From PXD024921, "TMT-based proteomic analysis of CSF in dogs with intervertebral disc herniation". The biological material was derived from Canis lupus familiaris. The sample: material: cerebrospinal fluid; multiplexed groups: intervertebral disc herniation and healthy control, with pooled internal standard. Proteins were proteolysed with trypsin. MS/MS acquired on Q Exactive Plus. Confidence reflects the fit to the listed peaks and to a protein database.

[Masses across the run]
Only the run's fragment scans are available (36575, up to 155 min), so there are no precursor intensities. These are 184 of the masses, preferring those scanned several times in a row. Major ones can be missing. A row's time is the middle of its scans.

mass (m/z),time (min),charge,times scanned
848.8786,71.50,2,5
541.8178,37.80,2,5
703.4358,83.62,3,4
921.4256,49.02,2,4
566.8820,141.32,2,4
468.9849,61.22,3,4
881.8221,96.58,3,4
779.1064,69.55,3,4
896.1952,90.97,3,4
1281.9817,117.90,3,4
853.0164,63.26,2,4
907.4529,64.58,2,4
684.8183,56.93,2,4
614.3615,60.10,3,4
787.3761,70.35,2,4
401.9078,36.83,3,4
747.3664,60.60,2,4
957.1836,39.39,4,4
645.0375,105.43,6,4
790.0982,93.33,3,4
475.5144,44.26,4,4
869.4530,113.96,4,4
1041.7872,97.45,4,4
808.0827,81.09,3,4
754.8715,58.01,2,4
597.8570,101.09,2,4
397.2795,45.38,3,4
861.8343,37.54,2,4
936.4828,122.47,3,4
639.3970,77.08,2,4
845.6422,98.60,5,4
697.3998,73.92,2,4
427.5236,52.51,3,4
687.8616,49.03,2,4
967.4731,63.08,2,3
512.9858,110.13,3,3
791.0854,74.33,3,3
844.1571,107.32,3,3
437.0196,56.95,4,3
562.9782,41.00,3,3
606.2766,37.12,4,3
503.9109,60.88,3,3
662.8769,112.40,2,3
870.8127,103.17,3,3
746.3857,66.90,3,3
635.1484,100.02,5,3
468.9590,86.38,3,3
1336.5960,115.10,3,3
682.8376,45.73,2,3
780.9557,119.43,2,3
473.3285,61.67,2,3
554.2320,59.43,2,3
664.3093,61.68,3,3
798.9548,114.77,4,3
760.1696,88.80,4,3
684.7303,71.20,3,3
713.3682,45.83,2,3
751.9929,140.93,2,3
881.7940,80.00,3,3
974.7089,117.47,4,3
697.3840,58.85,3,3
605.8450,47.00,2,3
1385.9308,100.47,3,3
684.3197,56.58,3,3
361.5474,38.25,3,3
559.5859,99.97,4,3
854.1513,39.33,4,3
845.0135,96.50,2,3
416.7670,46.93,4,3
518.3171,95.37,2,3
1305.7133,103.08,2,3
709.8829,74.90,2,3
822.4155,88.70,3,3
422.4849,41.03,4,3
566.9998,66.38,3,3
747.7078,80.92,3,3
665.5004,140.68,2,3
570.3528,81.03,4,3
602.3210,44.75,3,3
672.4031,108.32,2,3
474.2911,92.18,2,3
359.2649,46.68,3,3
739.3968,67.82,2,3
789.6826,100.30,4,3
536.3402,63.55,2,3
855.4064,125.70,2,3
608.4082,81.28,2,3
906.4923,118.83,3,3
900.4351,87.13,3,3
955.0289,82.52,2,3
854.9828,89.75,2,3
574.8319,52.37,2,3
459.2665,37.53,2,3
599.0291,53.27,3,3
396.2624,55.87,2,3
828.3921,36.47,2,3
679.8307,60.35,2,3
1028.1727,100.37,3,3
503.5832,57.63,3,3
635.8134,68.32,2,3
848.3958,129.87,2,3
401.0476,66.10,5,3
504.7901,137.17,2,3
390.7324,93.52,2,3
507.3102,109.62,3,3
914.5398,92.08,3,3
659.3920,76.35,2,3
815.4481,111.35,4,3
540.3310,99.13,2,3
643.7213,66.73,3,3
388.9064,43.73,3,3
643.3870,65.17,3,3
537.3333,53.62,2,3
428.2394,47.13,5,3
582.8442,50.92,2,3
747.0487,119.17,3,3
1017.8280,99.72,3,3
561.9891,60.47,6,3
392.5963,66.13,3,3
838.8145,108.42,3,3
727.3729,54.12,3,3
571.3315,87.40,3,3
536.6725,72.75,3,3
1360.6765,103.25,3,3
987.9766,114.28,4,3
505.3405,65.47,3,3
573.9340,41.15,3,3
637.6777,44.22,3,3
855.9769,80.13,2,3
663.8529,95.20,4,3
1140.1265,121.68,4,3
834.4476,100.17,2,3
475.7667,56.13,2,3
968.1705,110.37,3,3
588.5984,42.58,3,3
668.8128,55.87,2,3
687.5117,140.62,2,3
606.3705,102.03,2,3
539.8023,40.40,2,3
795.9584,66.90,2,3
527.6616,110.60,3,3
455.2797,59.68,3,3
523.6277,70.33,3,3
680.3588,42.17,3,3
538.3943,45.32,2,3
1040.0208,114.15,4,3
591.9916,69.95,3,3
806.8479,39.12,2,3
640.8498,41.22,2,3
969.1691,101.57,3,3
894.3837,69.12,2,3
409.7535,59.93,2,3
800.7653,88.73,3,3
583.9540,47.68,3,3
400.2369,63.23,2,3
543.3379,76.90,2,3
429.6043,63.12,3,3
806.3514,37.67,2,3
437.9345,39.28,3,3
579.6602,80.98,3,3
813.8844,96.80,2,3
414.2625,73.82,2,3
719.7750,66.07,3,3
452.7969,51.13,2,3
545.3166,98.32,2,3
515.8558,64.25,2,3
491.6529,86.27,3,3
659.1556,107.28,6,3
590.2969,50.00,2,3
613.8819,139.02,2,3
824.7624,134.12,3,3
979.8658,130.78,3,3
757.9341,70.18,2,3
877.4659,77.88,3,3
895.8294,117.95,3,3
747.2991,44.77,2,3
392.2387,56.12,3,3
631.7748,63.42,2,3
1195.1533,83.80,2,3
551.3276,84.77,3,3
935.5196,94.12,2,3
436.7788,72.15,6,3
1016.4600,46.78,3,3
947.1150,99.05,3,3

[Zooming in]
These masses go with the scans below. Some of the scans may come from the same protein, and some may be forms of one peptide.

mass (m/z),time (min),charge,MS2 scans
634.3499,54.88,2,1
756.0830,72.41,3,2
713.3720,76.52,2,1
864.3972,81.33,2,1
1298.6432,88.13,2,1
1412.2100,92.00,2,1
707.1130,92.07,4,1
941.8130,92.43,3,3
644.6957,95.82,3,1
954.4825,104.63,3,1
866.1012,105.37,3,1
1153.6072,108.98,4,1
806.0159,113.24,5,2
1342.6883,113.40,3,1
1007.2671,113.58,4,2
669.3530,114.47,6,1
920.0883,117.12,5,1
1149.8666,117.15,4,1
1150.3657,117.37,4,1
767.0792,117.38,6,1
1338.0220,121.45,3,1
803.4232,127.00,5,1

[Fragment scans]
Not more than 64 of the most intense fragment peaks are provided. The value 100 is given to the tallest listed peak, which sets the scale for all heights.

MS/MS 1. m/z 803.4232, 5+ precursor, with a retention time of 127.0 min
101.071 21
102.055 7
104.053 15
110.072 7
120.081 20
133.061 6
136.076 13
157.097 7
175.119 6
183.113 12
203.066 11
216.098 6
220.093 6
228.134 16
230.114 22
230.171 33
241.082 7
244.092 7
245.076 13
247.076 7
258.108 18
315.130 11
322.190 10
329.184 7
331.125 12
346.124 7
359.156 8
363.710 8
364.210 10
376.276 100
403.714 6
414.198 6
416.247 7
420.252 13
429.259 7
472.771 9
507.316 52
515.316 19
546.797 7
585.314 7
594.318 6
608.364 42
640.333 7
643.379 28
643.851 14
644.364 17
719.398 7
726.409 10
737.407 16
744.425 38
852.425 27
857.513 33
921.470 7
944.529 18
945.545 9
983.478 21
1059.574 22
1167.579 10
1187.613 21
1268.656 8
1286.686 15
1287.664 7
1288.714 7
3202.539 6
Fragment assignments: 376.276 y1 +K[TMT6plex], 507.316 y2 +M, 608.364 y3 +T, 737.407 y4 +E, 852.425 y5 +D, 416.247 b1 +[TMT6plex]-W, 515.316 b2 +V, 643.379 b3 +Q, 744.425 b4 +T, 857.513 b5 +L, 944.529 b6 +S, 1059.574 b7 +D, 1187.613 b8 +Q, 1286.686 b9 +V, 719.398 y4-H2O, 983.478 y15-NH3^2, 726.409 b4-H2O, 157.097 GV internal, 203.066 SD internal, 216.098 NT internal, 228.134 VQ internal, 230.114 QT internal, 244.092 DQ internal, 245.076 DE internal, 258.108 QE internal, 315.130 QEG internal, 329.184 VQT internal, 331.125 SDQ internal, 346.124 DET internal, 359.156 TQE internal, 414.198 VQEG internal, 101.071 immonium Q, 102.055 immonium E, 104.053 immonium M, 230.171 cleaved tag
Matches:
  [TMT6plex]-WVQTLSDQVQEGVLNTQVTQELTALM[Oxidation]DETMK[TMT6plex] via the M+3 peak - moderate
  [TMT6plex]-WVQTLSDQVQEGVLN[Deamidated]TQVTQELTALM[Oxidation]DETMK[TMT6plex] via the M+2 peak - very low
Deamidation and a 13C precursor both add about 1 Da.

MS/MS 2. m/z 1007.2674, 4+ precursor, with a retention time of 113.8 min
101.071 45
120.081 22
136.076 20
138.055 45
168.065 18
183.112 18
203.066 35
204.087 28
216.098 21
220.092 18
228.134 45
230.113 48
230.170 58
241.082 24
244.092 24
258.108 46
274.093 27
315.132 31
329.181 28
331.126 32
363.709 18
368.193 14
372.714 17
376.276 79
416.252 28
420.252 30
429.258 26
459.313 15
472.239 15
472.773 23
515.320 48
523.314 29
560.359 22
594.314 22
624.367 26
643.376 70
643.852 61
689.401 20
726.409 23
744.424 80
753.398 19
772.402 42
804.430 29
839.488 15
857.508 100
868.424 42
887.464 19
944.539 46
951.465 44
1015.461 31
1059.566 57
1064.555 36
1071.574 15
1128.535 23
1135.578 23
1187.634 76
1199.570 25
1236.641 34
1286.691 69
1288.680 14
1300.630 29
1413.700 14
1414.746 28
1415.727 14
Fragment assignments: 376.276 y1 +K[TMT6plex], 523.314 y2 +M[Oxidation], 624.367 y3 +T, 753.398 y4 +E, 868.424 y5 +D, 1015.461 y6 +M[Oxidation], 1128.535 y7 +L, 1199.570 y8 +A, 1300.630 y9 +T, 1413.700 y10 +L, 416.252 b1 +[TMT6plex]-W, 515.320 b2 +V, 643.376 b3 +Q, 744.424 b4 +T, 857.508 b5 +L, 944.539 b6 +S, 1059.566 b7 +D, 1187.634 b8 +Q, 1286.691 b9 +V, 1414.746 b10 +Q, 459.313 y2-CH4SO, 560.359 y3-CH4SO, 689.401 y4-CH4SO, 368.193 y4-H2O^2, 804.430 y5-CH4SO, 951.465 y6-CH4SO, 1064.555 y7-CH4SO, 1135.578 y8-CH4SO, 726.409 b4-H2O, 839.488 b5-H2O, 203.066 SD internal, 216.098 NT internal, 228.134 VQ internal, 230.113 QT internal, 244.092 DQ internal, 258.108 QE internal, 315.132 QEG internal, 329.181 VQT internal, 331.126 SDQ internal, 472.239 TQEL internal, 101.071 immonium Q, 230.170 cleaved tag
Matches:
  [TMT6plex]-WVQTLSDQVQEGVLNTQVTQELTALM[Oxidation]DETM[Oxidation]K[TMT6plex] - very high

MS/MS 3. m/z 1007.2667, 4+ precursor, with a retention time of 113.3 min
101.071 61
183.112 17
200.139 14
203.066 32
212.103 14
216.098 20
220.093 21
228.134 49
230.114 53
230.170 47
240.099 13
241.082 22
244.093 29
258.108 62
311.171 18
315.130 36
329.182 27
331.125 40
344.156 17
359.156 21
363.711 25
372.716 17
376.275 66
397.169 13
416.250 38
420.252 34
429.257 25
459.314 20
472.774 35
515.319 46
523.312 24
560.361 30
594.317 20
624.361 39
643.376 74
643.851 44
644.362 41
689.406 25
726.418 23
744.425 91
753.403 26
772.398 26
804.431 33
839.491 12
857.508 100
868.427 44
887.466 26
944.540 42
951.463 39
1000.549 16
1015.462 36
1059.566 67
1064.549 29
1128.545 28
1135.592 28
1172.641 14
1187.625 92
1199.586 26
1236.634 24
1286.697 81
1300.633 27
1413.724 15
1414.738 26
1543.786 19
The same precursor as scan 2. Shared peaks include that scan's y3, y4, y5, y6, y7, y8, y9 and y10.
Fragment assignments: 376.275 y1 +K[TMT6plex], 523.312 y2 +M[Oxidation], 624.361 y3 +T, 753.403 y4 +E, 868.427 y5 +D, 1015.462 y6 +M[Oxidation], 1128.545 y7 +L, 1199.586 y8 +A, 1300.633 y9 +T, 1413.724 y10 +L, 416.250 b1 +[TMT6plex]-W, 515.319 b2 +V, 643.376 b3 +Q, 744.425 b4 +T, 857.508 b5 +L, 944.540 b6 +S, 1059.566 b7 +D, 1187.625 b8 +Q, 1286.697 b9 +V, 1543.786 b11 +QE, 459.314 y2-CH4SO, 560.361 y3-CH4SO, 689.406 y4-CH4SO, 804.431 y5-CH4SO, 951.463 y6-CH4SO, 1064.549 y7-CH4SO, 1135.592 y8-CH4SO, 1236.634 y9-CH4SO, 726.418 b4-H2O, 839.491 b5-H2O, 200.139 VQ-CO internal, 203.066 SD internal, 212.103 QT-H2O internal, 216.098 NT internal, 228.134 VQ internal, 230.114 QT internal, 240.099 QE-H2O internal, 244.093 DQ internal, 258.108 QE internal, 311.171 VQT-H2O internal, 315.130 QEG internal, 329.182 VQT internal, 331.125 SDQ internal, 344.156 NTQ internal, 359.156 TQE internal, 101.071 immonium Q, 230.170 cleaved tag, 1414.738 y10 M+1
Matches:
  [TMT6plex]-WVQTLSDQVQEGVLNTQVTQELTALM[Oxidation]DETM[Oxidation]K[TMT6plex] - very high

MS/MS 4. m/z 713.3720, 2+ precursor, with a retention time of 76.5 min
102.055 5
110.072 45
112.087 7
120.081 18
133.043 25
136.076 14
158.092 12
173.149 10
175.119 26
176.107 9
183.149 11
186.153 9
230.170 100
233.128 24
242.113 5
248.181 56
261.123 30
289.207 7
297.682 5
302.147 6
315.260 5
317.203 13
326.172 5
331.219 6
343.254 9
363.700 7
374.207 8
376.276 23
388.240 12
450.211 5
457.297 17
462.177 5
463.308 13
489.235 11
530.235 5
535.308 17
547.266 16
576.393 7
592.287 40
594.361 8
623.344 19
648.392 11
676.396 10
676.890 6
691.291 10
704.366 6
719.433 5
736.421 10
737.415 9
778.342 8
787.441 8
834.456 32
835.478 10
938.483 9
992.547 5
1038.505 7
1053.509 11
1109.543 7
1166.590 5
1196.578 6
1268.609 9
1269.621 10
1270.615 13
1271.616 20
Fragment assignments: 175.119 y1 +R, 592.287 y5, 1038.505 y9, 1109.543 y10 +A, 317.203 b1 +[TMT6plex]-S, 388.240 b2 +A, 535.308 b3 +F, 648.392 b4 +I, 719.433 b5 +A, 834.456 b6 +D, 158.092 y1-NH3, 302.147 y3-NH3, 462.177 y4-NH3, 289.207 a1, 704.366 precursor-H2O^2, 112.087 immonium R-NH3, 120.081 immonium F, 133.043 immonium C(cam), 230.170 cleaved tag
Matches:
  [TMT6plex]-SAFIADLC[Carbamidomethyl]GSR - very high

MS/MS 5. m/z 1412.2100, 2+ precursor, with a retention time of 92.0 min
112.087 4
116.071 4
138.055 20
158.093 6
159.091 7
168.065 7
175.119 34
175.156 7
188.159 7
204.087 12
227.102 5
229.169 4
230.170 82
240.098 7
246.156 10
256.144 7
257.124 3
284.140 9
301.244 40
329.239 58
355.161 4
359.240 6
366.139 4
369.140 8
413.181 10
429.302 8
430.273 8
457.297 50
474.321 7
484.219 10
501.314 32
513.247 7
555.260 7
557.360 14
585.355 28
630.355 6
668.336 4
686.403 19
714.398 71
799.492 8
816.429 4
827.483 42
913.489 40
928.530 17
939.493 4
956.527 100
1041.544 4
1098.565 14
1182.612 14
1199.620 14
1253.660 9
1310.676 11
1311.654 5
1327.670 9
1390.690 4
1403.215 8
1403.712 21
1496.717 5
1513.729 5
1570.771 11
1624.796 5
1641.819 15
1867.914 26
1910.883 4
Fragment assignments: 175.119 y1 +R, 246.156 y2 +A, 359.240 y3 +L, 430.273 y4 +A, 501.314 y5 +A, 630.355 y6 +E, 816.429 y7 +W, 913.489 y8 +P, 1041.544 y9 +Q, 1098.565 y10 +G, 1199.620 y11 +T, 1327.670 y12 +Q, 1513.729 y13 +W, 1570.771 y14 +G, 1641.819 y15 +A, 1867.914 y17 +PE, 329.239 b1 +[TMT6plex]-V, 457.297 b2 +Q, 585.355 b3 +Q, 714.398 b4 +E, 827.483 b5 +L, 956.527 b6 +E, 1182.612 b8 +PE, 1253.660 b9 +A, 1310.676 b10 +G, 1624.796 b12 +WQ, 158.093 y1-NH3, 1496.717 y13-NH3, 939.493 b6-NH3, 301.244 a1, 429.302 a2, 557.360 a3, 686.403 a4, 799.492 a5, 928.530 a6, 1403.215 precursor-H2O^2, 1403.712 precursor-NH3^2, 227.102 EP internal, 256.144 PW-CO internal, 257.124 QQ internal, 284.140 PW internal, 355.161 PEAG internal, 413.181 PWE internal, 484.219 PWEA internal, 555.260 PWEAA internal, 668.336 PWEAAL internal, 112.087 immonium R-NH3, 159.091 immonium W, 230.170 cleaved tag
Matches:
  [TMT6plex]-VQQELEPEAGWQTGQPWEAALAR - high

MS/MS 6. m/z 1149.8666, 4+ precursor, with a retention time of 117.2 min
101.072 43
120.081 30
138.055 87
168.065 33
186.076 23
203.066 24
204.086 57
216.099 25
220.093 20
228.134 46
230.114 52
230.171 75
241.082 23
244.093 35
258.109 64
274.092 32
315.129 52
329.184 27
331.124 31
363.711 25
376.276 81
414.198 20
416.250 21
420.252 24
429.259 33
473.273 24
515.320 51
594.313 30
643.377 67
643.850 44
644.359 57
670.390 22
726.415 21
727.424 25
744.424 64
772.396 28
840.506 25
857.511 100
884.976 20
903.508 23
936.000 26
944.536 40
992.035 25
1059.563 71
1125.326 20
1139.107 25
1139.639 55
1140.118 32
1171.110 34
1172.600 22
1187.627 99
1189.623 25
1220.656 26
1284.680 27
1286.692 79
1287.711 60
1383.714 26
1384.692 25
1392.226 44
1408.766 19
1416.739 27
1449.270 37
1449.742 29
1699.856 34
Fragment assignments: 376.276 y1 +K[TMT6plex], 884.976 y11^2, 992.035 y13^2 +LT, 1171.110 y16^2 +TQE, 1220.656 y17^2 +V, 1284.680 y18^2 +Q, 1392.226 y20^2 +NT, 416.250 b1 +[TMT6plex]-W, 515.320 b2 +V, 643.377 b3 +Q, 744.424 b4 +T, 857.511 b5 +L, 944.536 b6 +S, 1059.563 b7 +D, 1187.627 b8 +Q, 1286.692 b9 +V, 1699.856 b13, 1383.714 y20-NH3^2, 726.415 b4-H2O, 315.129 QEG internal, 329.184 VQT internal, 331.124 SDQ internal, 414.198 VQEG internal, 101.072 immonium Q, 230.171 cleaved tag, 727.424 b4-H2O M+1
Matches:
  [TMT6plex]-WVQTLSDQVQEGVLNTQVTQELTALMDETM[Oxidation]K[TMT6plex]EVK[TMT6plex] via the M+1 peak - low
  [TMT6plex]-WVQTLSDQVQEGVLNTQVTQELTALM[Oxidation]DETMK[TMT6plex]EVK[TMT6plex] via the M+1 peak - low
The peaks do not settle the modification site.

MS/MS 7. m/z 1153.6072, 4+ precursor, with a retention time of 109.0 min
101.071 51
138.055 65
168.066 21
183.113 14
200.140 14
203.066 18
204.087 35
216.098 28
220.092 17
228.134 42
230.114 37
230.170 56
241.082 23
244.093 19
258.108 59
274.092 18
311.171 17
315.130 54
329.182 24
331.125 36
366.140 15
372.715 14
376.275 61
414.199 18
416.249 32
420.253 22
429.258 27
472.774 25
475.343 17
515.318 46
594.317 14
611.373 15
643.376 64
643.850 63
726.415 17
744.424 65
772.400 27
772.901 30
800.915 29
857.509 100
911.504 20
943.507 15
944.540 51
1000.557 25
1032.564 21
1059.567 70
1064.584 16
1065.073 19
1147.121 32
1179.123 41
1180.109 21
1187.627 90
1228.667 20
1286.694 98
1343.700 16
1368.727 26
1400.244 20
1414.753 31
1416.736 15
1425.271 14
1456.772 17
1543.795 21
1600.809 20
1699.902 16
Compared with scan 2, the neutral mass is about 585.36 Da heavier. Shared peaks include scan 2's b4, b5, b6, b7, b8, b9, b10 and y1.
Fragment assignments: 376.275 y1 +K[TMT6plex], 475.343 y2 +V, 800.915 y9^2, 943.507 y12^2 +TAL, 1179.123 y16^2, 1456.772 y21^2, 416.249 b1 +[TMT6plex]-W, 515.318 b2 +V, 643.376 b3 +Q, 744.424 b4 +T, 857.509 b5 +L, 944.540 b6 +S, 1059.567 b7 +D, 1187.627 b8 +Q, 1286.694 b9 +V, 1414.753 b10 +Q, 1543.795 b11 +E, 1600.809 b12 +G, 911.504 y12-CH4SO^2, 1147.121 y16-CH4SO^2, 726.415 b4-H2O, 200.140 VQ-CO internal, 203.066 SD internal, 216.098 NT internal, 228.134 VQ internal, 230.114 QT internal, 244.093 DQ internal, 258.108 QE internal, 311.171 VQT-H2O internal, 315.130 QEG internal, 329.182 VQT internal, 331.125 SDQ internal, 414.199 VQEG internal, 101.071 immonium Q, 230.170 cleaved tag
Matches:
  [TMT6plex]-WVQTLSDQVQEGVLNTQVTQELTALM[Oxidation]DETM[Oxidation]K[TMT6plex]EVK[TMT6plex] - very high

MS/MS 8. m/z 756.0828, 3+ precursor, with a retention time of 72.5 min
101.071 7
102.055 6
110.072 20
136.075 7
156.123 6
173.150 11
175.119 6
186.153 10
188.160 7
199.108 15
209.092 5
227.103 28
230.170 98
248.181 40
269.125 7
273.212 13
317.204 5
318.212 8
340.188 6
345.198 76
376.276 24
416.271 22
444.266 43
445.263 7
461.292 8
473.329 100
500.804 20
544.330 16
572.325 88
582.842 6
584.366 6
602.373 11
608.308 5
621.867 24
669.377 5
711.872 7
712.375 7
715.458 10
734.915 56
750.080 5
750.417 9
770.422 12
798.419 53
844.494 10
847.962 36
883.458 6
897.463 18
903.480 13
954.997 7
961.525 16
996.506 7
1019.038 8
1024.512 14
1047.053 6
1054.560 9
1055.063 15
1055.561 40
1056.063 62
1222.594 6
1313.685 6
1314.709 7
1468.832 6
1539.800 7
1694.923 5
Fragment assignments: 376.276 y1 +K[TMT6plex], 473.329 y2 +P, 602.373 y3 +E, 715.458 y4 +L, 844.494 y5 +E, 500.804 y6^2 +R, 621.867 y8^2 +LE, 1468.832 y10 +PE, 734.915 y10^2, 1694.923 y12 +PE, 847.962 y12^2, 961.525 y14^2 +VQ, 345.198 b1 +[TMT6plex]-D, 444.266 b2 +V, 572.325 b3 +Q, 669.377 b4 +P, 798.419 b5 +E, 1024.512 b7 +PE, 711.872 b10^2 +LER, 897.463 b13^2 +ELE, 584.366 y3-H2O, 903.480 y13-NH3^2, 317.204 a1, 416.271 a2, 544.330 a3, 770.422 a5, 750.080 precursor-H2O^3, 199.108 PE-CO internal, 209.092 PE-H2O internal, 227.103 PE internal, 340.188 PEL internal, 101.071 immonium Q, 102.055 immonium E, 230.170 cleaved tag, 712.375 b10^2 M+1, 750.417 precursor-H2O^3 M+1
Matches:
  [TMT6plex]-DVQPEPELERELEPK[TMT6plex] - very high

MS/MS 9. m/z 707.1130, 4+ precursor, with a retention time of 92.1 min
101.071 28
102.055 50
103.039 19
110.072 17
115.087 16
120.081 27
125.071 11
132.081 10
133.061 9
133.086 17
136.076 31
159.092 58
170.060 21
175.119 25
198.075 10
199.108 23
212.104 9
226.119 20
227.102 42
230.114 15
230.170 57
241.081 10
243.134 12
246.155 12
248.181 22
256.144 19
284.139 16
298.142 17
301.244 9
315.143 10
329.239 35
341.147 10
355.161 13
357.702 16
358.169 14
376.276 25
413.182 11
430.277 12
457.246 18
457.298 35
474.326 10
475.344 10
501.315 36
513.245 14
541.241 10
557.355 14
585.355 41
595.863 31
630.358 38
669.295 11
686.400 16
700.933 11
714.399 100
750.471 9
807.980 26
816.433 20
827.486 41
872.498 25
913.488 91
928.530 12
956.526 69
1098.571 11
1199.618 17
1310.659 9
Fragment assignments: 175.119 y1 +R, 246.155 y2 +A, 430.277 y4 +AL, 501.315 y5 +A, 630.358 y6 +E, 816.433 y7 +W, 913.488 y8 +P, 457.246 y8^2, 1098.571 y10 +GQ, 1199.618 y11 +T, 329.239 b1 +[TMT6plex]-V, 457.298 b2 +Q, 585.355 b3 +Q, 714.399 b4 +E, 827.486 b5 +L, 956.526 b6 +E, 301.244 a1, 686.400 a4, 928.530 a6, 199.108 EP-CO internal, 212.104 QT-H2O internal, 226.119 QP internal, 227.102 EP internal, 230.114 QT internal, 243.134 EL internal, 256.144 PW-CO internal, 284.139 PW internal, 298.142 PEA internal, 315.143 WQ internal, 355.161 PEAG internal, 413.182 PWE internal, 541.241 QPWE internal, 669.295 PEAGWQ internal, 101.071 immonium Q, 102.055 immonium E, 159.092 immonium W, 230.170 cleaved tag
Matches:
  [TMT6plex]-VQQELEPEAGWQTGQPWEAALAR via the M+2 peak - very high

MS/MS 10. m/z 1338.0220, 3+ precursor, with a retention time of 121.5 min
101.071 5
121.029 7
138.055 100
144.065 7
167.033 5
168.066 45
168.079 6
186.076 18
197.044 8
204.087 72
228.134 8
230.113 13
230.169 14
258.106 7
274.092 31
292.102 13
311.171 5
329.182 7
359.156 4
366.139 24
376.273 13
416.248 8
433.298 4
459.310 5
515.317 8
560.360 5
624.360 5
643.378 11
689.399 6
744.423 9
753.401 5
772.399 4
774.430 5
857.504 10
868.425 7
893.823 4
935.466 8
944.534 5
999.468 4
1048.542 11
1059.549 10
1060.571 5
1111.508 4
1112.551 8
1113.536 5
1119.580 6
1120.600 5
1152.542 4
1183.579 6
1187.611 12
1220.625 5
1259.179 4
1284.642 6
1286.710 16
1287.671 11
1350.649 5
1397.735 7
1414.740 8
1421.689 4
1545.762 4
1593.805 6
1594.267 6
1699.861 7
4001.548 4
Fragment assignments: 376.273 y1 +K[TMT6plex], 624.360 y3 +TM[Oxidation], 753.401 y4 +E, 868.425 y5 +D, 999.468 y6 +M, 1112.551 y7 +L, 1183.579 y8 +A, 1284.642 y9 +T, 1397.735 y10 +L, 416.248 b1 +[TMT6plex]-W, 515.317 b2 +V, 643.378 b3 +Q, 744.423 b4 +T, 857.504 b5 +L, 944.534 b6 +S, 1059.549 b7 +D, 1187.611 b8 +Q, 1286.710 b9 +V, 1414.740 b10 +Q, 1699.861 b13 +EGV, 459.310 y2-CH4SO, 560.360 y3-CH4SO, 689.399 y4-CH4SO, 935.466 y6-CH4SO, 311.171 VQT-H2O internal, 329.182 VQT internal, 359.156 TQE internal, 101.071 immonium Q, 230.169 cleaved tag
Matches:
  [TMT6plex]-WVQTLSDQVQEGVLNTQVTQELTALMDETM[Oxidation]K[TMT6plex] via the M+2 peak - high
  [TMT6plex]-WVQTLSDQVQEGVLN[Deamidated]TQVTQELTALMDETM[Oxidation]K[TMT6plex] via the M+1 peak - very low
Deamidation and a 13C precursor both add about 1 Da.

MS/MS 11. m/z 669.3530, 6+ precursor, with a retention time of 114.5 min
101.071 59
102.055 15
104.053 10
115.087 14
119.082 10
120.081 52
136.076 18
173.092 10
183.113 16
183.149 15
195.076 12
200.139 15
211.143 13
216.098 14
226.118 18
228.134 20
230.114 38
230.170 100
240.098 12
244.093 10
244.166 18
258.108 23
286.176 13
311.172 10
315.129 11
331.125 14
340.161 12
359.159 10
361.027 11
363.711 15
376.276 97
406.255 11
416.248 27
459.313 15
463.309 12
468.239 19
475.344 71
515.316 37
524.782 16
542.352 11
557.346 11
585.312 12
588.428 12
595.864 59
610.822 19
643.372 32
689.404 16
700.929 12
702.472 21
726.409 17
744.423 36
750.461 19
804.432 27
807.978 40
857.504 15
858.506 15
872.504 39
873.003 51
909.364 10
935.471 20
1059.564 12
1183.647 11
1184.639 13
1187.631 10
Fragment assignments: 376.276 y1 +K[TMT6plex], 416.248 b1 +[TMT6plex]-W, 515.316 b2 +V, 643.372 b3 +Q, 744.423 b4 +T, 857.504 b5 +L, 1059.564 b7 +SD, 1187.631 b8 +Q, 935.471 y6-CH4SO, 726.409 b4-H2O, 286.176 LTA internal, 315.129 QEG internal, 331.125 SDQ internal, 101.071 immonium Q, 102.055 immonium E, 104.053 immonium M, 230.170 cleaved tag, 858.506 b5 M+1
Matches:
  [TMT6plex]-WVQTLSDQVQEGVLNTQVTQELTALM[Oxidation]DETMK[TMT6plex] via the M+1 peak - low
  [TMT6plex]-WVQTLSDQVQEGVLNTQVTQELTALMDETM[Oxidation]K[TMT6plex] via the M+1 peak - very low
The peaks do not settle the modification site.

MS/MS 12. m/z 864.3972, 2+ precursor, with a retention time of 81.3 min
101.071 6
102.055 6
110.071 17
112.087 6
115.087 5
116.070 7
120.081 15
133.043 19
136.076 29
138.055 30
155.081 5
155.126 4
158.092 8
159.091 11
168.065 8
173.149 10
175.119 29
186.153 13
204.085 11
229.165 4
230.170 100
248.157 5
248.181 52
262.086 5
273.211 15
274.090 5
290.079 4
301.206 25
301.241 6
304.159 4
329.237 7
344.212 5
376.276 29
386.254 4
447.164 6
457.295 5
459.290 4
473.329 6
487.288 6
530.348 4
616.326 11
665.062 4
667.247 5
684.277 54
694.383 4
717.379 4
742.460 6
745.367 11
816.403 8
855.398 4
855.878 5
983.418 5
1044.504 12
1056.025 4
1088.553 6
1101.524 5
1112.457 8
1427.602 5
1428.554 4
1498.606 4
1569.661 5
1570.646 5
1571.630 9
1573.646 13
Fragment assignments: 175.119 y1 +R, 304.159 y2 +E, 684.277 y5 +GYC[Carbamidomethyl], 983.418 y8 +ALD, 1112.457 y9 +E, 1427.602 y11 +WE, 301.206 b1 +[TMT6plex]-A, 487.288 b2 +W, 616.326 b3 +E, 745.367 b4 +E, 816.403 b5 +A, 1044.504 b7 +LD, 1101.524 b8 +G, 158.092 y1-NH3, 447.164 y3-NH3, 667.247 y5-NH3, 273.211 a1, 459.290 a2, 855.398 precursor-H2O^2, 855.878 precursor-NH3^2, 102.055 immonium E, 112.087 immonium R-NH3, 133.043 immonium C(cam), 136.076 immonium Y, 159.091 immonium W, 230.170 cleaved tag
Matches:
  [TMT6plex]-AWEEALDGYC[Carbamidomethyl]ER - very high

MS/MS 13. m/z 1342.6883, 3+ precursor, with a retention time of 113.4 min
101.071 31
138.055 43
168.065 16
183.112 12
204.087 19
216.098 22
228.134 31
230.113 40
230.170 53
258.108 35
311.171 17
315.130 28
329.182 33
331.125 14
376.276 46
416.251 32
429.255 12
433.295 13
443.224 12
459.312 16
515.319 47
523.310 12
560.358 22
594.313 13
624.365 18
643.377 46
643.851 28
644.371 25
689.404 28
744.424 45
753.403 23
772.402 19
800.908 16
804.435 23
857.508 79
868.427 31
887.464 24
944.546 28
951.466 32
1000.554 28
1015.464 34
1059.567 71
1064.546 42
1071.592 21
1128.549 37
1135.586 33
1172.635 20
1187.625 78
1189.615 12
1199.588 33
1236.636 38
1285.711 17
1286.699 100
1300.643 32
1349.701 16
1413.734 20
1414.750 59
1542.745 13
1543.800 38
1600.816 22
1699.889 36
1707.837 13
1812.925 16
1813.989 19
The same neutral mass as scan 2, in a different charge state and at about the same time. The peaks in common include scan 2's y2, y3, y4, y5, y6, y7, y8 and y9.
Fragment assignments: 376.276 y1 +K[TMT6plex], 523.310 y2 +M[Oxidation], 624.365 y3 +T, 753.403 y4 +E, 868.427 y5 +D, 1015.464 y6 +M[Oxidation], 1128.549 y7 +L, 1199.588 y8 +A, 1300.643 y9 +T, 1542.745 y11 +EL, 416.251 b1 +[TMT6plex]-W, 515.319 b2 +V, 643.377 b3 +Q, 744.424 b4 +T, 857.508 b5 +L, 944.546 b6 +S, 1059.567 b7 +D, 1187.625 b8 +Q, 1286.699 b9 +V, 1414.750 b10 +Q, 1543.800 b11 +E, 1600.816 b12 +G, 1699.889 b13 +V, 459.312 y2-CH4SO, 560.358 y3-CH4SO, 689.404 y4-CH4SO, 804.435 y5-CH4SO, 951.466 y6-CH4SO, 1064.546 y7-CH4SO, 1135.586 y8-CH4SO, 1236.636 y9-CH4SO, 216.098 NT internal, 228.134 VQ internal, 230.113 QT internal, 258.108 QE internal, 311.171 VQT-H2O internal, 315.130 QEG internal, 329.182 VQT internal, 331.125 SDQ internal, 443.224 NTQV internal, 101.071 immonium Q, 230.170 cleaved tag
Matches:
  [TMT6plex]-WVQTLSDQVQEGVLNTQVTQELTALM[Oxidation]DETM[Oxidation]K[TMT6plex] - very high

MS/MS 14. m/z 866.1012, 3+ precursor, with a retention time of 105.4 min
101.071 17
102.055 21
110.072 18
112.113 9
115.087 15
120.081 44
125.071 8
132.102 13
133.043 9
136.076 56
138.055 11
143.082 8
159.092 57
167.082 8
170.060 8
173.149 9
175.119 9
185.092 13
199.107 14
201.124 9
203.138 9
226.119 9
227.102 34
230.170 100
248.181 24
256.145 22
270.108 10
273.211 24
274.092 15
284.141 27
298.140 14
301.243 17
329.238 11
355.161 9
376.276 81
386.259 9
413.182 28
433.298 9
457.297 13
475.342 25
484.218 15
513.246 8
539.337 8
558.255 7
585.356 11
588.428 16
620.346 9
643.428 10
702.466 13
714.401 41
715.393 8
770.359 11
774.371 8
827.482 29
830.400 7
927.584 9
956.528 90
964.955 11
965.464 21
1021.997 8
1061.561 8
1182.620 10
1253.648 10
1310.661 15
Compared with scan 5, this peptide measures about 227.12 Da lighter. The peaks in common include scan 5's b1, b2, b3, b4, b5, b6, b8 and b9.
Fragment assignments: 132.102 y1 +L, 203.138 y2 +A, 329.238 b1 +[TMT6plex]-V, 457.297 b2 +Q, 585.356 b3 +Q, 714.401 b4 +E, 827.482 b5 +L, 956.528 b6 +E, 1182.620 b8 +PE, 1253.648 b9 +A, 301.243 a1, 298.140 PEA internal, 355.161 PEAG internal, 413.182 PWE internal, 484.218 PWEA internal, 101.071 immonium Q, 102.055 immonium E, 159.092 immonium W, 230.170 cleaved tag
Matches:
  [TMT6plex]-VQQELEPEAGWQTGQPWEAAL - very high

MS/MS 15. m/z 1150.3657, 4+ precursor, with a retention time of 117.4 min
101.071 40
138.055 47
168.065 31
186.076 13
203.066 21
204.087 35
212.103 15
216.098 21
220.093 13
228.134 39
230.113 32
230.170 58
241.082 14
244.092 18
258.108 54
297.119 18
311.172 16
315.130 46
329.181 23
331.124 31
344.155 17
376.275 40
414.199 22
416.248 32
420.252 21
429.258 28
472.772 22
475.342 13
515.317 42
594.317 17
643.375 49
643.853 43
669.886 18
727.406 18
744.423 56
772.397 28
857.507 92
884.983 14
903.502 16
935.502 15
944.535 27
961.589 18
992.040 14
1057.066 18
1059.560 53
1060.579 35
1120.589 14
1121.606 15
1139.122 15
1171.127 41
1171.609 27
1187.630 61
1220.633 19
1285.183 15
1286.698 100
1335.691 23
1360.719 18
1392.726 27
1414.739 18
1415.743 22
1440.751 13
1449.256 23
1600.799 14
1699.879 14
Fragment assignments: 376.275 y1 +K[TMT6plex], 475.342 y2 +V, 669.886 y7^2, 727.406 y8^2 +D, 884.983 y11^2 +ALM, 935.502 y12^2 +T, 992.040 y13^2 +L, 1120.589 y15^2 +QE, 1171.127 y16^2 +T, 416.248 b1 +[TMT6plex]-W, 515.317 b2 +V, 643.375 b3 +Q, 744.423 b4 +T, 857.507 b5 +L, 944.535 b6 +S, 1059.560 b7 +D, 1187.630 b8 +Q, 1286.698 b9 +V, 1414.739 b10 +Q, 1600.799 b12 +EG, 1699.879 b13 +V, 903.502 y12-CH4SO^2, 1139.122 y16-CH4SO^2, 203.066 SD internal, 212.103 QT-H2O internal, 216.098 NT internal, 228.134 VQ internal, 230.113 QT internal, 244.092 DQ internal, 258.108 QE internal, 297.119 QEG-H2O internal, 311.172 VQT-H2O internal, 315.130 QEG internal, 329.181 VQT internal, 331.124 SDQ internal, 344.155 NTQ internal, 414.199 VQEG internal, 101.071 immonium Q, 230.170 cleaved tag, 1415.743 b10 M+1
Matches:
  [TMT6plex]-WVQTLSDQVQEGVLNTQVTQELTALMDETM[Oxidation]K[TMT6plex]EVK[TMT6plex] via the M+3 peak - moderate
  [TMT6plex]-WVQTLSDQVQEGVLNTQVTQELTALM[Oxidation]DETMK[TMT6plex]EVK[TMT6plex] via the M+3 peak - very low
  [TMT6plex]-WVQTLSDQVQEGVLN[Deamidated]TQVTQELTALMDETM[Oxidation]K[TMT6plex]EVK[TMT6plex] via the M+2 peak - very low
  [TMT6plex]-WVQTLSDQVQEGVLNTQ[Deamidated]VTQELTALMDETM[Oxidation]K[TMT6plex]EVK[TMT6plex] via the M+2 peak - very low

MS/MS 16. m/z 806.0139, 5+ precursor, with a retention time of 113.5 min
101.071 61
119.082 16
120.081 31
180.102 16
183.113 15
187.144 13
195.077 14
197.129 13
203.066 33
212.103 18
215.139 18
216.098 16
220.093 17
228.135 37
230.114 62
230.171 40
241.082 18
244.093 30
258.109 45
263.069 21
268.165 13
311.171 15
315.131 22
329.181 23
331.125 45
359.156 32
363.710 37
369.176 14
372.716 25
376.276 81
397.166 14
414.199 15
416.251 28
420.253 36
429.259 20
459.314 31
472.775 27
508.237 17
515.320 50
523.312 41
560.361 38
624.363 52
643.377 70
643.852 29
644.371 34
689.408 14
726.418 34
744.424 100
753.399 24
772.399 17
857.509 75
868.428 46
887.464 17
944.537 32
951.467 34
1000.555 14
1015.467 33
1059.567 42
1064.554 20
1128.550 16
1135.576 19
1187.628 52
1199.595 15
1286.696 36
Same neutral mass as scan 3, at another charge and at about the same time. Recurring here: that scan's y1, y2, y3, y4, y5, y6, y7 and y8.
Fragment assignments: 376.276 y1 +K[TMT6plex], 523.312 y2 +M[Oxidation], 624.363 y3 +T, 753.399 y4 +E, 868.428 y5 +D, 1015.467 y6 +M[Oxidation], 508.237 y6^2, 1128.550 y7 +L, 1199.595 y8 +A, 416.251 b1 +[TMT6plex]-W, 515.320 b2 +V, 643.377 b3 +Q, 744.424 b4 +T, 857.509 b5 +L, 944.537 b6 +S, 1059.567 b7 +D, 1187.628 b8 +Q, 1286.696 b9 +V, 459.314 y2-CH4SO, 560.361 y3-CH4SO, 689.408 y4-CH4SO, 951.467 y6-CH4SO, 1064.554 y7-CH4SO, 726.418 b4-H2O, 187.144 TL-CO internal, 197.129 TL-H2O internal, 203.066 SD internal, 212.103 QT-H2O internal, 215.139 TL internal, 216.098 NT internal, 228.135 VQ internal, 230.114 QT internal, 244.093 DQ internal, 258.109 QE internal, 263.069 M[Oxidation]D internal, 311.171 VQT-H2O internal, 315.131 QEG internal, 329.181 VQT internal, 331.125 SDQ internal, 359.156 TQE internal, 414.199 VQEG internal, 101.071 immonium Q, 230.171 cleaved tag
Matches:
  [TMT6plex]-WVQTLSDQVQEGVLNTQVTQELTALM[Oxidation]DETM[Oxidation]K[TMT6plex] - very high

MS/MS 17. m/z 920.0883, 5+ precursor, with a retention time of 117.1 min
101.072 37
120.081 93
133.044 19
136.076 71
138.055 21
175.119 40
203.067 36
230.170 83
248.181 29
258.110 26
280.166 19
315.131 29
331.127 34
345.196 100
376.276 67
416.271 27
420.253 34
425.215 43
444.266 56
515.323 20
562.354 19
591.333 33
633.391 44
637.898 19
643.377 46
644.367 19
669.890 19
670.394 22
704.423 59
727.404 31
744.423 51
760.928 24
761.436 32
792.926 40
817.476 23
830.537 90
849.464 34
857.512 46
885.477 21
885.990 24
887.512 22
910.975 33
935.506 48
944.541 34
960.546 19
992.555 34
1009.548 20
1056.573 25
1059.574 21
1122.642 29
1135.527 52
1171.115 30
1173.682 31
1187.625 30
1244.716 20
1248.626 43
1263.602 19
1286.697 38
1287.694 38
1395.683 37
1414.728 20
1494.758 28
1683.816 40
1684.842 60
Fragment assignments: 376.276 y1 +K[TMT6plex], 669.890 y7^2, 727.404 y8^2 +D, 792.926 y9^2 +M, 849.464 y10^2 +L, 935.506 y12^2 +TA, 1056.573 y14^2 +EL, 1171.115 y16^2 +TQ, 515.323 b2 +[TMT6plex]-WV, 643.377 b3 +Q, 744.423 b4 +T, 857.512 b5 +L, 944.541 b6 +S, 1059.574 b7 +D, 1187.625 b8 +Q, 1286.697 b9 +V, 760.928 y9-CH4SO^2, 315.131 QEG internal, 331.127 SDQ internal, 101.072 immonium Q, 230.170 cleaved tag, 670.394 y7^2 M+1, 761.436 y9-CH4SO^2 M+1, 1287.694 b9 M+1
Matches:
  [TMT6plex]-WVQTLSDQVQEGVLN[Deamidated]TQVTQELTALMDETM[Oxidation]K[TMT6plex]EVK[TMT6plex] - very low
  [TMT6plex]-WVQTLSDQVQEGVLNTQVTQELTALMDETM[Oxidation]K[TMT6plex]EVK[TMT6plex] via the M+1 peak - very low
  [TMT6plex]-WVQTLSDQVQ[Deamidated]EGVLNTQVTQELTALMDETM[Oxidation]K[TMT6plex]EVK[TMT6plex] - very low
  [TMT6plex]-WVQTLSDQVQEGVLNTQ[Deamidated]VTQELTALMDETM[Oxidation]K[TMT6plex]EVK[TMT6plex] - very low
Deamidation and a 13C precursor both add about 1 Da.

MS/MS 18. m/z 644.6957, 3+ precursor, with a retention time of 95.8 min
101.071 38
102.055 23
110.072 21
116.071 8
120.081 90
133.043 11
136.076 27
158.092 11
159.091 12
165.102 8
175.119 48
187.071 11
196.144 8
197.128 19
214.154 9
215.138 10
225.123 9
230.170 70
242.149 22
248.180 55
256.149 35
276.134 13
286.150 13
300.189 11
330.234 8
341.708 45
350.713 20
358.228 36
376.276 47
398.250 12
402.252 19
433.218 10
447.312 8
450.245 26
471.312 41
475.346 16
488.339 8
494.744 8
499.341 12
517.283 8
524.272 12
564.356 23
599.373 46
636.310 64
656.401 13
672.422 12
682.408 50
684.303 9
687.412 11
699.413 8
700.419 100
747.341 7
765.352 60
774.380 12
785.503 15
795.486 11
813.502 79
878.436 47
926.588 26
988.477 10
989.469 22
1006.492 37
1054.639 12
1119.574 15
Fragment assignments: 175.119 y1 +R, 450.245 y3 +FQ, 636.310 y5 +GE, 765.352 y6 +E, 878.436 y7 +L, 1006.492 y8 +Q, 1119.574 y9 +I, 358.228 b1 +[TMT6plex]-Q, 471.312 b2 +L, 599.373 b3 +Q, 700.419 b4 +T, 813.502 b5 +L, 926.588 b6 +I, 1054.639 b7 +Q, 158.092 y1-NH3, 286.150 y2-NH3, 433.218 y3-NH3, 747.341 y6-H2O, 988.477 y8-H2O, 989.469 y8-NH3, 494.744 y8-H2O^2, 682.408 b4-H2O, 795.486 b5-H2O, 330.234 a1, 672.422 a4, 785.503 a5, 187.071 EG internal, 197.128 TL-H2O internal, 214.154 LQ-CO internal, 215.138 TL internal, 242.149 LQ internal, 276.134 FQ internal, 101.071 immonium Q, 102.055 immonium E, 120.081 immonium F, 230.170 cleaved tag
Matches:
  [TMT6plex]-QLQTLIQLEGEFQR - very high

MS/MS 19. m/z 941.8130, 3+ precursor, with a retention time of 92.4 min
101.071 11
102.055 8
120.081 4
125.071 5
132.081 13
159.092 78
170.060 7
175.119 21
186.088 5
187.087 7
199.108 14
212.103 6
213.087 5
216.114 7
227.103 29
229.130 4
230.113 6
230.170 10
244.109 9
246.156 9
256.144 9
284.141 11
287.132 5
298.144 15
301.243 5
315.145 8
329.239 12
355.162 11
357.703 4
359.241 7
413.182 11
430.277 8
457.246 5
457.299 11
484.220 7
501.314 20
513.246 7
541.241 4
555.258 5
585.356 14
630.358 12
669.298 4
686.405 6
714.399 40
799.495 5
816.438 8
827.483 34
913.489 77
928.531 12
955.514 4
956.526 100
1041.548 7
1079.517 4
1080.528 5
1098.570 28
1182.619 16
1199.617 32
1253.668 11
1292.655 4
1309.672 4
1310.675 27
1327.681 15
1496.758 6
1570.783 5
The same neutral mass as scan 5, at another charge and at about the same time. Recurring here: scan 5's y6, y7, y8, y9, y10, y11, y12 and y14.
Fragment assignments: 175.119 y1 +R, 246.156 y2 +A, 359.241 y3 +L, 430.277 y4 +A, 501.314 y5 +A, 630.358 y6 +E, 816.438 y7 +W, 913.489 y8 +P, 457.246 y8^2, 1041.548 y9 +Q, 1098.570 y10 +G, 1199.617 y11 +T, 1327.681 y12 +Q, 1570.783 y14 +GW, 329.239 b1 +[TMT6plex]-V, 457.299 b2 +Q, 585.356 b3 +Q, 714.399 b4 +E, 827.483 b5 +L, 956.526 b6 +E, 1182.619 b8 +PE, 1253.668 b9 +A, 1310.675 b10 +G, 1496.758 b11 +W, 229.130 y2-NH3, 1309.672 y12-H2O, 301.243 a1, 686.405 a4, 928.531 a6, 186.088 GQ internal, 199.108 EP-CO internal, 212.103 QT-H2O internal, 216.114 GW-CO internal, 227.103 EP internal, 230.113 QT internal, 244.109 GW internal, 256.144 PW-CO internal, 284.141 PW internal, 315.145 WQ internal, 355.162 PEAG internal, 413.182 PWE internal, 484.220 PWEA internal, 541.241 QPWE internal, 555.258 PWEAA internal, 669.298 PEAGWQ internal, 101.071 immonium Q, 102.055 immonium E, 159.092 immonium W, 230.170 cleaved tag
Matches:
  [TMT6plex]-VQQELEPEAGWQTGQPWEAALAR - very high

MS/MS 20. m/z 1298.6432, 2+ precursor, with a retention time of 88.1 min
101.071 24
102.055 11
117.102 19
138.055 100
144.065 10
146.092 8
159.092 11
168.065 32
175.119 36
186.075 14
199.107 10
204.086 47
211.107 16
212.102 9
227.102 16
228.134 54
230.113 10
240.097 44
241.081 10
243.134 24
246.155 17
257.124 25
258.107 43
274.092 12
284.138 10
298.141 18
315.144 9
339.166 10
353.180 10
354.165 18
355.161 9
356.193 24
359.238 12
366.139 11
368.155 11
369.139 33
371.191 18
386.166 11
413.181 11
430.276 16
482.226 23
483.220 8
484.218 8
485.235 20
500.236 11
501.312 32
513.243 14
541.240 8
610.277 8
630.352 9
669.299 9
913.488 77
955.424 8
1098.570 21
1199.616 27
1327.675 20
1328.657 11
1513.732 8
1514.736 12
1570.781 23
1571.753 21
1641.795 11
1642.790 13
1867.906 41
Compared with scan 5, this peptide measures about 227.13 Da lighter. Shared peaks include that scan's y6, y8, y10, y11, y12, y14, y15 and y17.
Fragment assignments: 175.119 y1 +R, 246.155 y2 +A, 359.238 y3 +L, 430.276 y4 +A, 501.312 y5 +A, 630.352 y6 +E, 913.488 y8 +PW, 1098.570 y10 +GQ, 1199.616 y11 +T, 1327.675 y12 +Q, 1570.781 y14 +GW, 1641.795 y15 +A, 1867.906 y17 +PE, 240.097 EAG-H2O internal, 258.107 EAG internal, 298.141 PEA internal, 315.144 AGW internal, 355.161 PEAG internal, 413.181 PWE internal, 484.218 PWEA internal, 541.240 QPWE internal, 669.299 PEAGWQ internal, 101.071 immonium Q, 102.055 immonium E, 159.092 immonium W, 1642.790 y15 M+1
Matches:
  [TMT6plex]-QELEPEAGWQTGQPWEAALAR - high

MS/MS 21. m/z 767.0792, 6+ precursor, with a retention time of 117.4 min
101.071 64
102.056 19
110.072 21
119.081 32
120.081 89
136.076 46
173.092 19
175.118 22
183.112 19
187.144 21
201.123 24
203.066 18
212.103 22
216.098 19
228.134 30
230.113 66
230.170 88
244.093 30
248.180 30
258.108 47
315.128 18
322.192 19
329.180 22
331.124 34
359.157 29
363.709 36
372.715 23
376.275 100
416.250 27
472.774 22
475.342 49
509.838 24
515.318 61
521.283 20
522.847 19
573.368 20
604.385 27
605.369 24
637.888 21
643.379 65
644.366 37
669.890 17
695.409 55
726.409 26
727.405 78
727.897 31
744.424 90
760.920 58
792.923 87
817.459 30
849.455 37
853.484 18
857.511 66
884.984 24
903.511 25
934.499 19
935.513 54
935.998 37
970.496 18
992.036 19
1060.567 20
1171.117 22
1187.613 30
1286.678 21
Fragment assignments: 376.275 y1 +K[TMT6plex], 475.342 y2 +V, 604.385 y3 +E, 605.369 y6^2 +TM[Oxidation]K[TMT6plex], 669.890 y7^2 +E, 727.405 y8^2 +D, 792.923 y9^2 +M, 849.455 y10^2 +L, 884.984 y11^2 +A, 935.513 y12^2 +T, 992.036 y13^2 +L, 1171.117 y16^2 +TQE, 416.250 b1 +[TMT6plex]-W, 515.318 b2 +V, 643.379 b3 +Q, 744.424 b4 +T, 857.511 b5 +L, 1187.613 b8 +SDQ, 1286.678 b9 +V, 573.368 y6-CH4SO^2, 637.888 y7-CH4SO^2, 760.920 y9-CH4SO^2, 903.511 y12-CH4SO^2, 726.409 b4-H2O, 173.092 TA internal, 183.112 LS-H2O internal, 201.123 LS internal, 203.066 SD internal, 212.103 QT-H2O internal, 216.098 NT internal, 228.134 VQ internal, 230.113 QT internal, 244.093 DQ internal, 258.108 QE internal, 315.128 QEG internal, 329.180 VQT internal, 331.124 SDQ internal, 359.157 TQE internal, 101.071 immonium Q, 102.056 immonium E, 230.170 cleaved tag
Matches:
  [TMT6plex]-WVQTLSDQVQEGVLNTQVTQELTALMDETM[Oxidation]K[TMT6plex]EVK[TMT6plex] via the M+2 peak - high

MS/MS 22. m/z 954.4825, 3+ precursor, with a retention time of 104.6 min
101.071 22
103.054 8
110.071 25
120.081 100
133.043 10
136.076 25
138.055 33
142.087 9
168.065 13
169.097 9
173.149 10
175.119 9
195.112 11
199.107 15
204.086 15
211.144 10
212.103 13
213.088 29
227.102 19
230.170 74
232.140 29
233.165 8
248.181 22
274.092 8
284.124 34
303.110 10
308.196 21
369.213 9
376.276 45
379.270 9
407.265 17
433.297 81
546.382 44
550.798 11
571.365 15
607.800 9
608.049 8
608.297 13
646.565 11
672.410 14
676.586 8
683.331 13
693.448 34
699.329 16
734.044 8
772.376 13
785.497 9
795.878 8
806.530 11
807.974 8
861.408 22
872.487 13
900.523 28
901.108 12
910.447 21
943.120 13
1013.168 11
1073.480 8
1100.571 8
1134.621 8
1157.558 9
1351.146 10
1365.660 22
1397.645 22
Fragment assignments: 175.119 y1 +R, 232.140 y2 +G, 1397.645 y12, 699.329 y12^2, 571.365 b3 +[TMT6plex]-DIL, 672.410 b4 +T, 785.497 b5 +L, 900.523 b6 +D, 1134.621 b8 +FS, 101.071 immonium Q, 110.071 immonium H, 120.081 immonium F, 133.043 immonium C(cam), 230.170 cleaved tag
Matches:
  [TMT6plex]-DILTLDFSQVTPNLMQHLC[Carbamidomethyl]GN[Deamidated]GR via the M+2 peak - very low

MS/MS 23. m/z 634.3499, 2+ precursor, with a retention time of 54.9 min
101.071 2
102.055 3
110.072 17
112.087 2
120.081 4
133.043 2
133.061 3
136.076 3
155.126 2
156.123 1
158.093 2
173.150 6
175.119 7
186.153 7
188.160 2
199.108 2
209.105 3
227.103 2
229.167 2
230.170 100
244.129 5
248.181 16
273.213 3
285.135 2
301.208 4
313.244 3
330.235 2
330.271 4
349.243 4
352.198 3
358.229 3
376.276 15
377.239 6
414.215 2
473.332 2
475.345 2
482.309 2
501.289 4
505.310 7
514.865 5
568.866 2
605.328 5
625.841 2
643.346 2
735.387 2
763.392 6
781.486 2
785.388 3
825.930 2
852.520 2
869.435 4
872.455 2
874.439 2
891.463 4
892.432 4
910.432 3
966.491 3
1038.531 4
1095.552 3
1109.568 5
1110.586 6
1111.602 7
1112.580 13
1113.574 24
Fragment assignments: 175.119 y1 +R, 482.309 y4 +LPP, 869.435 y7 +EEE, 966.491 y8 +P, 301.208 b1 +[TMT6plex]-A, 785.388 b5, 158.093 y1-NH3, 352.198 y3-NH3, 273.213 a1, 102.055 immonium E, 112.087 immonium R-NH3, 230.170 cleaved tag
Matches:
  [TMT6plex]-APEEELPPR via the M+1 peak - low

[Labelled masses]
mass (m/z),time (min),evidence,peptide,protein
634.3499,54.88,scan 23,[TMT6plex]-APEEELPPR via the M+1 peak (uncertain),"ECM1, if the peptide is right"
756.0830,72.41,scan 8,[TMT6plex]-DVQPEPELERELEPK[TMT6plex],APOE
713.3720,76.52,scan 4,[TMT6plex]-SAFIADLC[Carbamidomethyl]GSR,ECM1
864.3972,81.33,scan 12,[TMT6plex]-AWEEALDGYC[Carbamidomethyl]ER,ECM1
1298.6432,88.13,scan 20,[TMT6plex]-QELEPEAGWQTGQPWEAALAR,APOE
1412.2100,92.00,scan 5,[TMT6plex]-VQQELEPEAGWQTGQPWEAALAR,APOE
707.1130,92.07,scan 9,[TMT6plex]-VQQELEPEAGWQTGQPWEAALAR via the M+2 peak,APOE
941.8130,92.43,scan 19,[TMT6plex]-VQQELEPEAGWQTGQPWEAALAR,APOE
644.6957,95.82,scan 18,[TMT6plex]-QLQTLIQLEGEFQR,ECM1
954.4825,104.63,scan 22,[TMT6plex]-DILTLDFSQVTPNLMQHLC[Carbamidomethyl]GN[Deamidated]GR via the M+2 peak (only a guess),"ECM1, if the peptide is right"
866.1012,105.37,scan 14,[TMT6plex]-VQQELEPEAGWQTGQPWEAAL,APOE
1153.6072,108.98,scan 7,[TMT6plex]-WVQTLSDQVQEGVLNTQVTQELTALM[Oxidation]DETM[Oxidation]K[TMT6plex]EVK[TMT6plex],APOE
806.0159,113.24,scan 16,[TMT6plex]-WVQTLSDQVQEGVLNTQVTQELTALM[Oxidation]DETM[Oxidation]K[TMT6plex],APOE
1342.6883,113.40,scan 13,[TMT6plex]-WVQTLSDQVQEGVLNTQVTQELTALM[Oxidation]DETM[Oxidation]K[TMT6plex],APOE
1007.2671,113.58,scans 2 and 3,[TMT6plex]-WVQTLSDQVQEGVLNTQVTQELTALM[Oxidation]DETM[Oxidation]K[TMT6plex],APOE
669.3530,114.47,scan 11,[TMT6plex]-WVQTLSDQVQEGVLNTQVTQELTALM[Oxidation]DETMK[TMT6plex] via the M+1 peak (uncertain),"APOE, if the peptide is right"
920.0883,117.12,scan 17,[TMT6plex]-WVQTLSDQVQEGVLN[Deamidated]TQVTQELTALMDETM[Oxidation]K[TMT6plex]EVK[TMT6plex] (uncertain),APOE
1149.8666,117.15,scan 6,[TMT6plex]-WVQTLSDQVQEGVLNTQVTQELTALMDETM[Oxidation]K[TMT6plex]EVK[TMT6plex] via the M+1 peak (site uncertain),APOE
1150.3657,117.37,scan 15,[TMT6plex]-WVQTLSDQVQEGVLNTQVTQELTALMDETM[Oxidation]K[TMT6plex]EVK[TMT6plex] via the M+3 peak (modification uncertain),APOE
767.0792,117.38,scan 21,[TMT6plex]-WVQTLSDQVQEGVLNTQVTQELTALMDETM[Oxidation]K[TMT6plex]EVK[TMT6plex] via the M+2 peak,APOE
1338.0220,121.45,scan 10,[TMT6plex]-WVQTLSDQVQEGVLNTQVTQELTALMDETM[Oxidation]K[TMT6plex] via the M+2 peak,APOE
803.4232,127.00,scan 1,[TMT6plex]-WVQTLSDQVQEGVLNTQVTQELTALM[Oxidation]DETMK[TMT6plex] via the M+3 peak (uncertain),APOE

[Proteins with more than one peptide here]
- Scans 1, 2, 3, 5, 6, 7, 8, 9, 10, 13, 14, 15, 16, 17, 19, 20 and 21: 6 peptides of Apolipoprotein E (APOE, P18649). These scans cover residues 19-56 and 63-96 of its 323 residues. Scan 11 may belong here too.
- Scans 4, 12 and 18: 3 peptides of Extracellular matrix protein 1 (ECM1, A0A8I3P5P0). These scans cover residues 356-369, 383-394 and 488-498 of its 584 residues. Scans 22 and 23 may belong here too.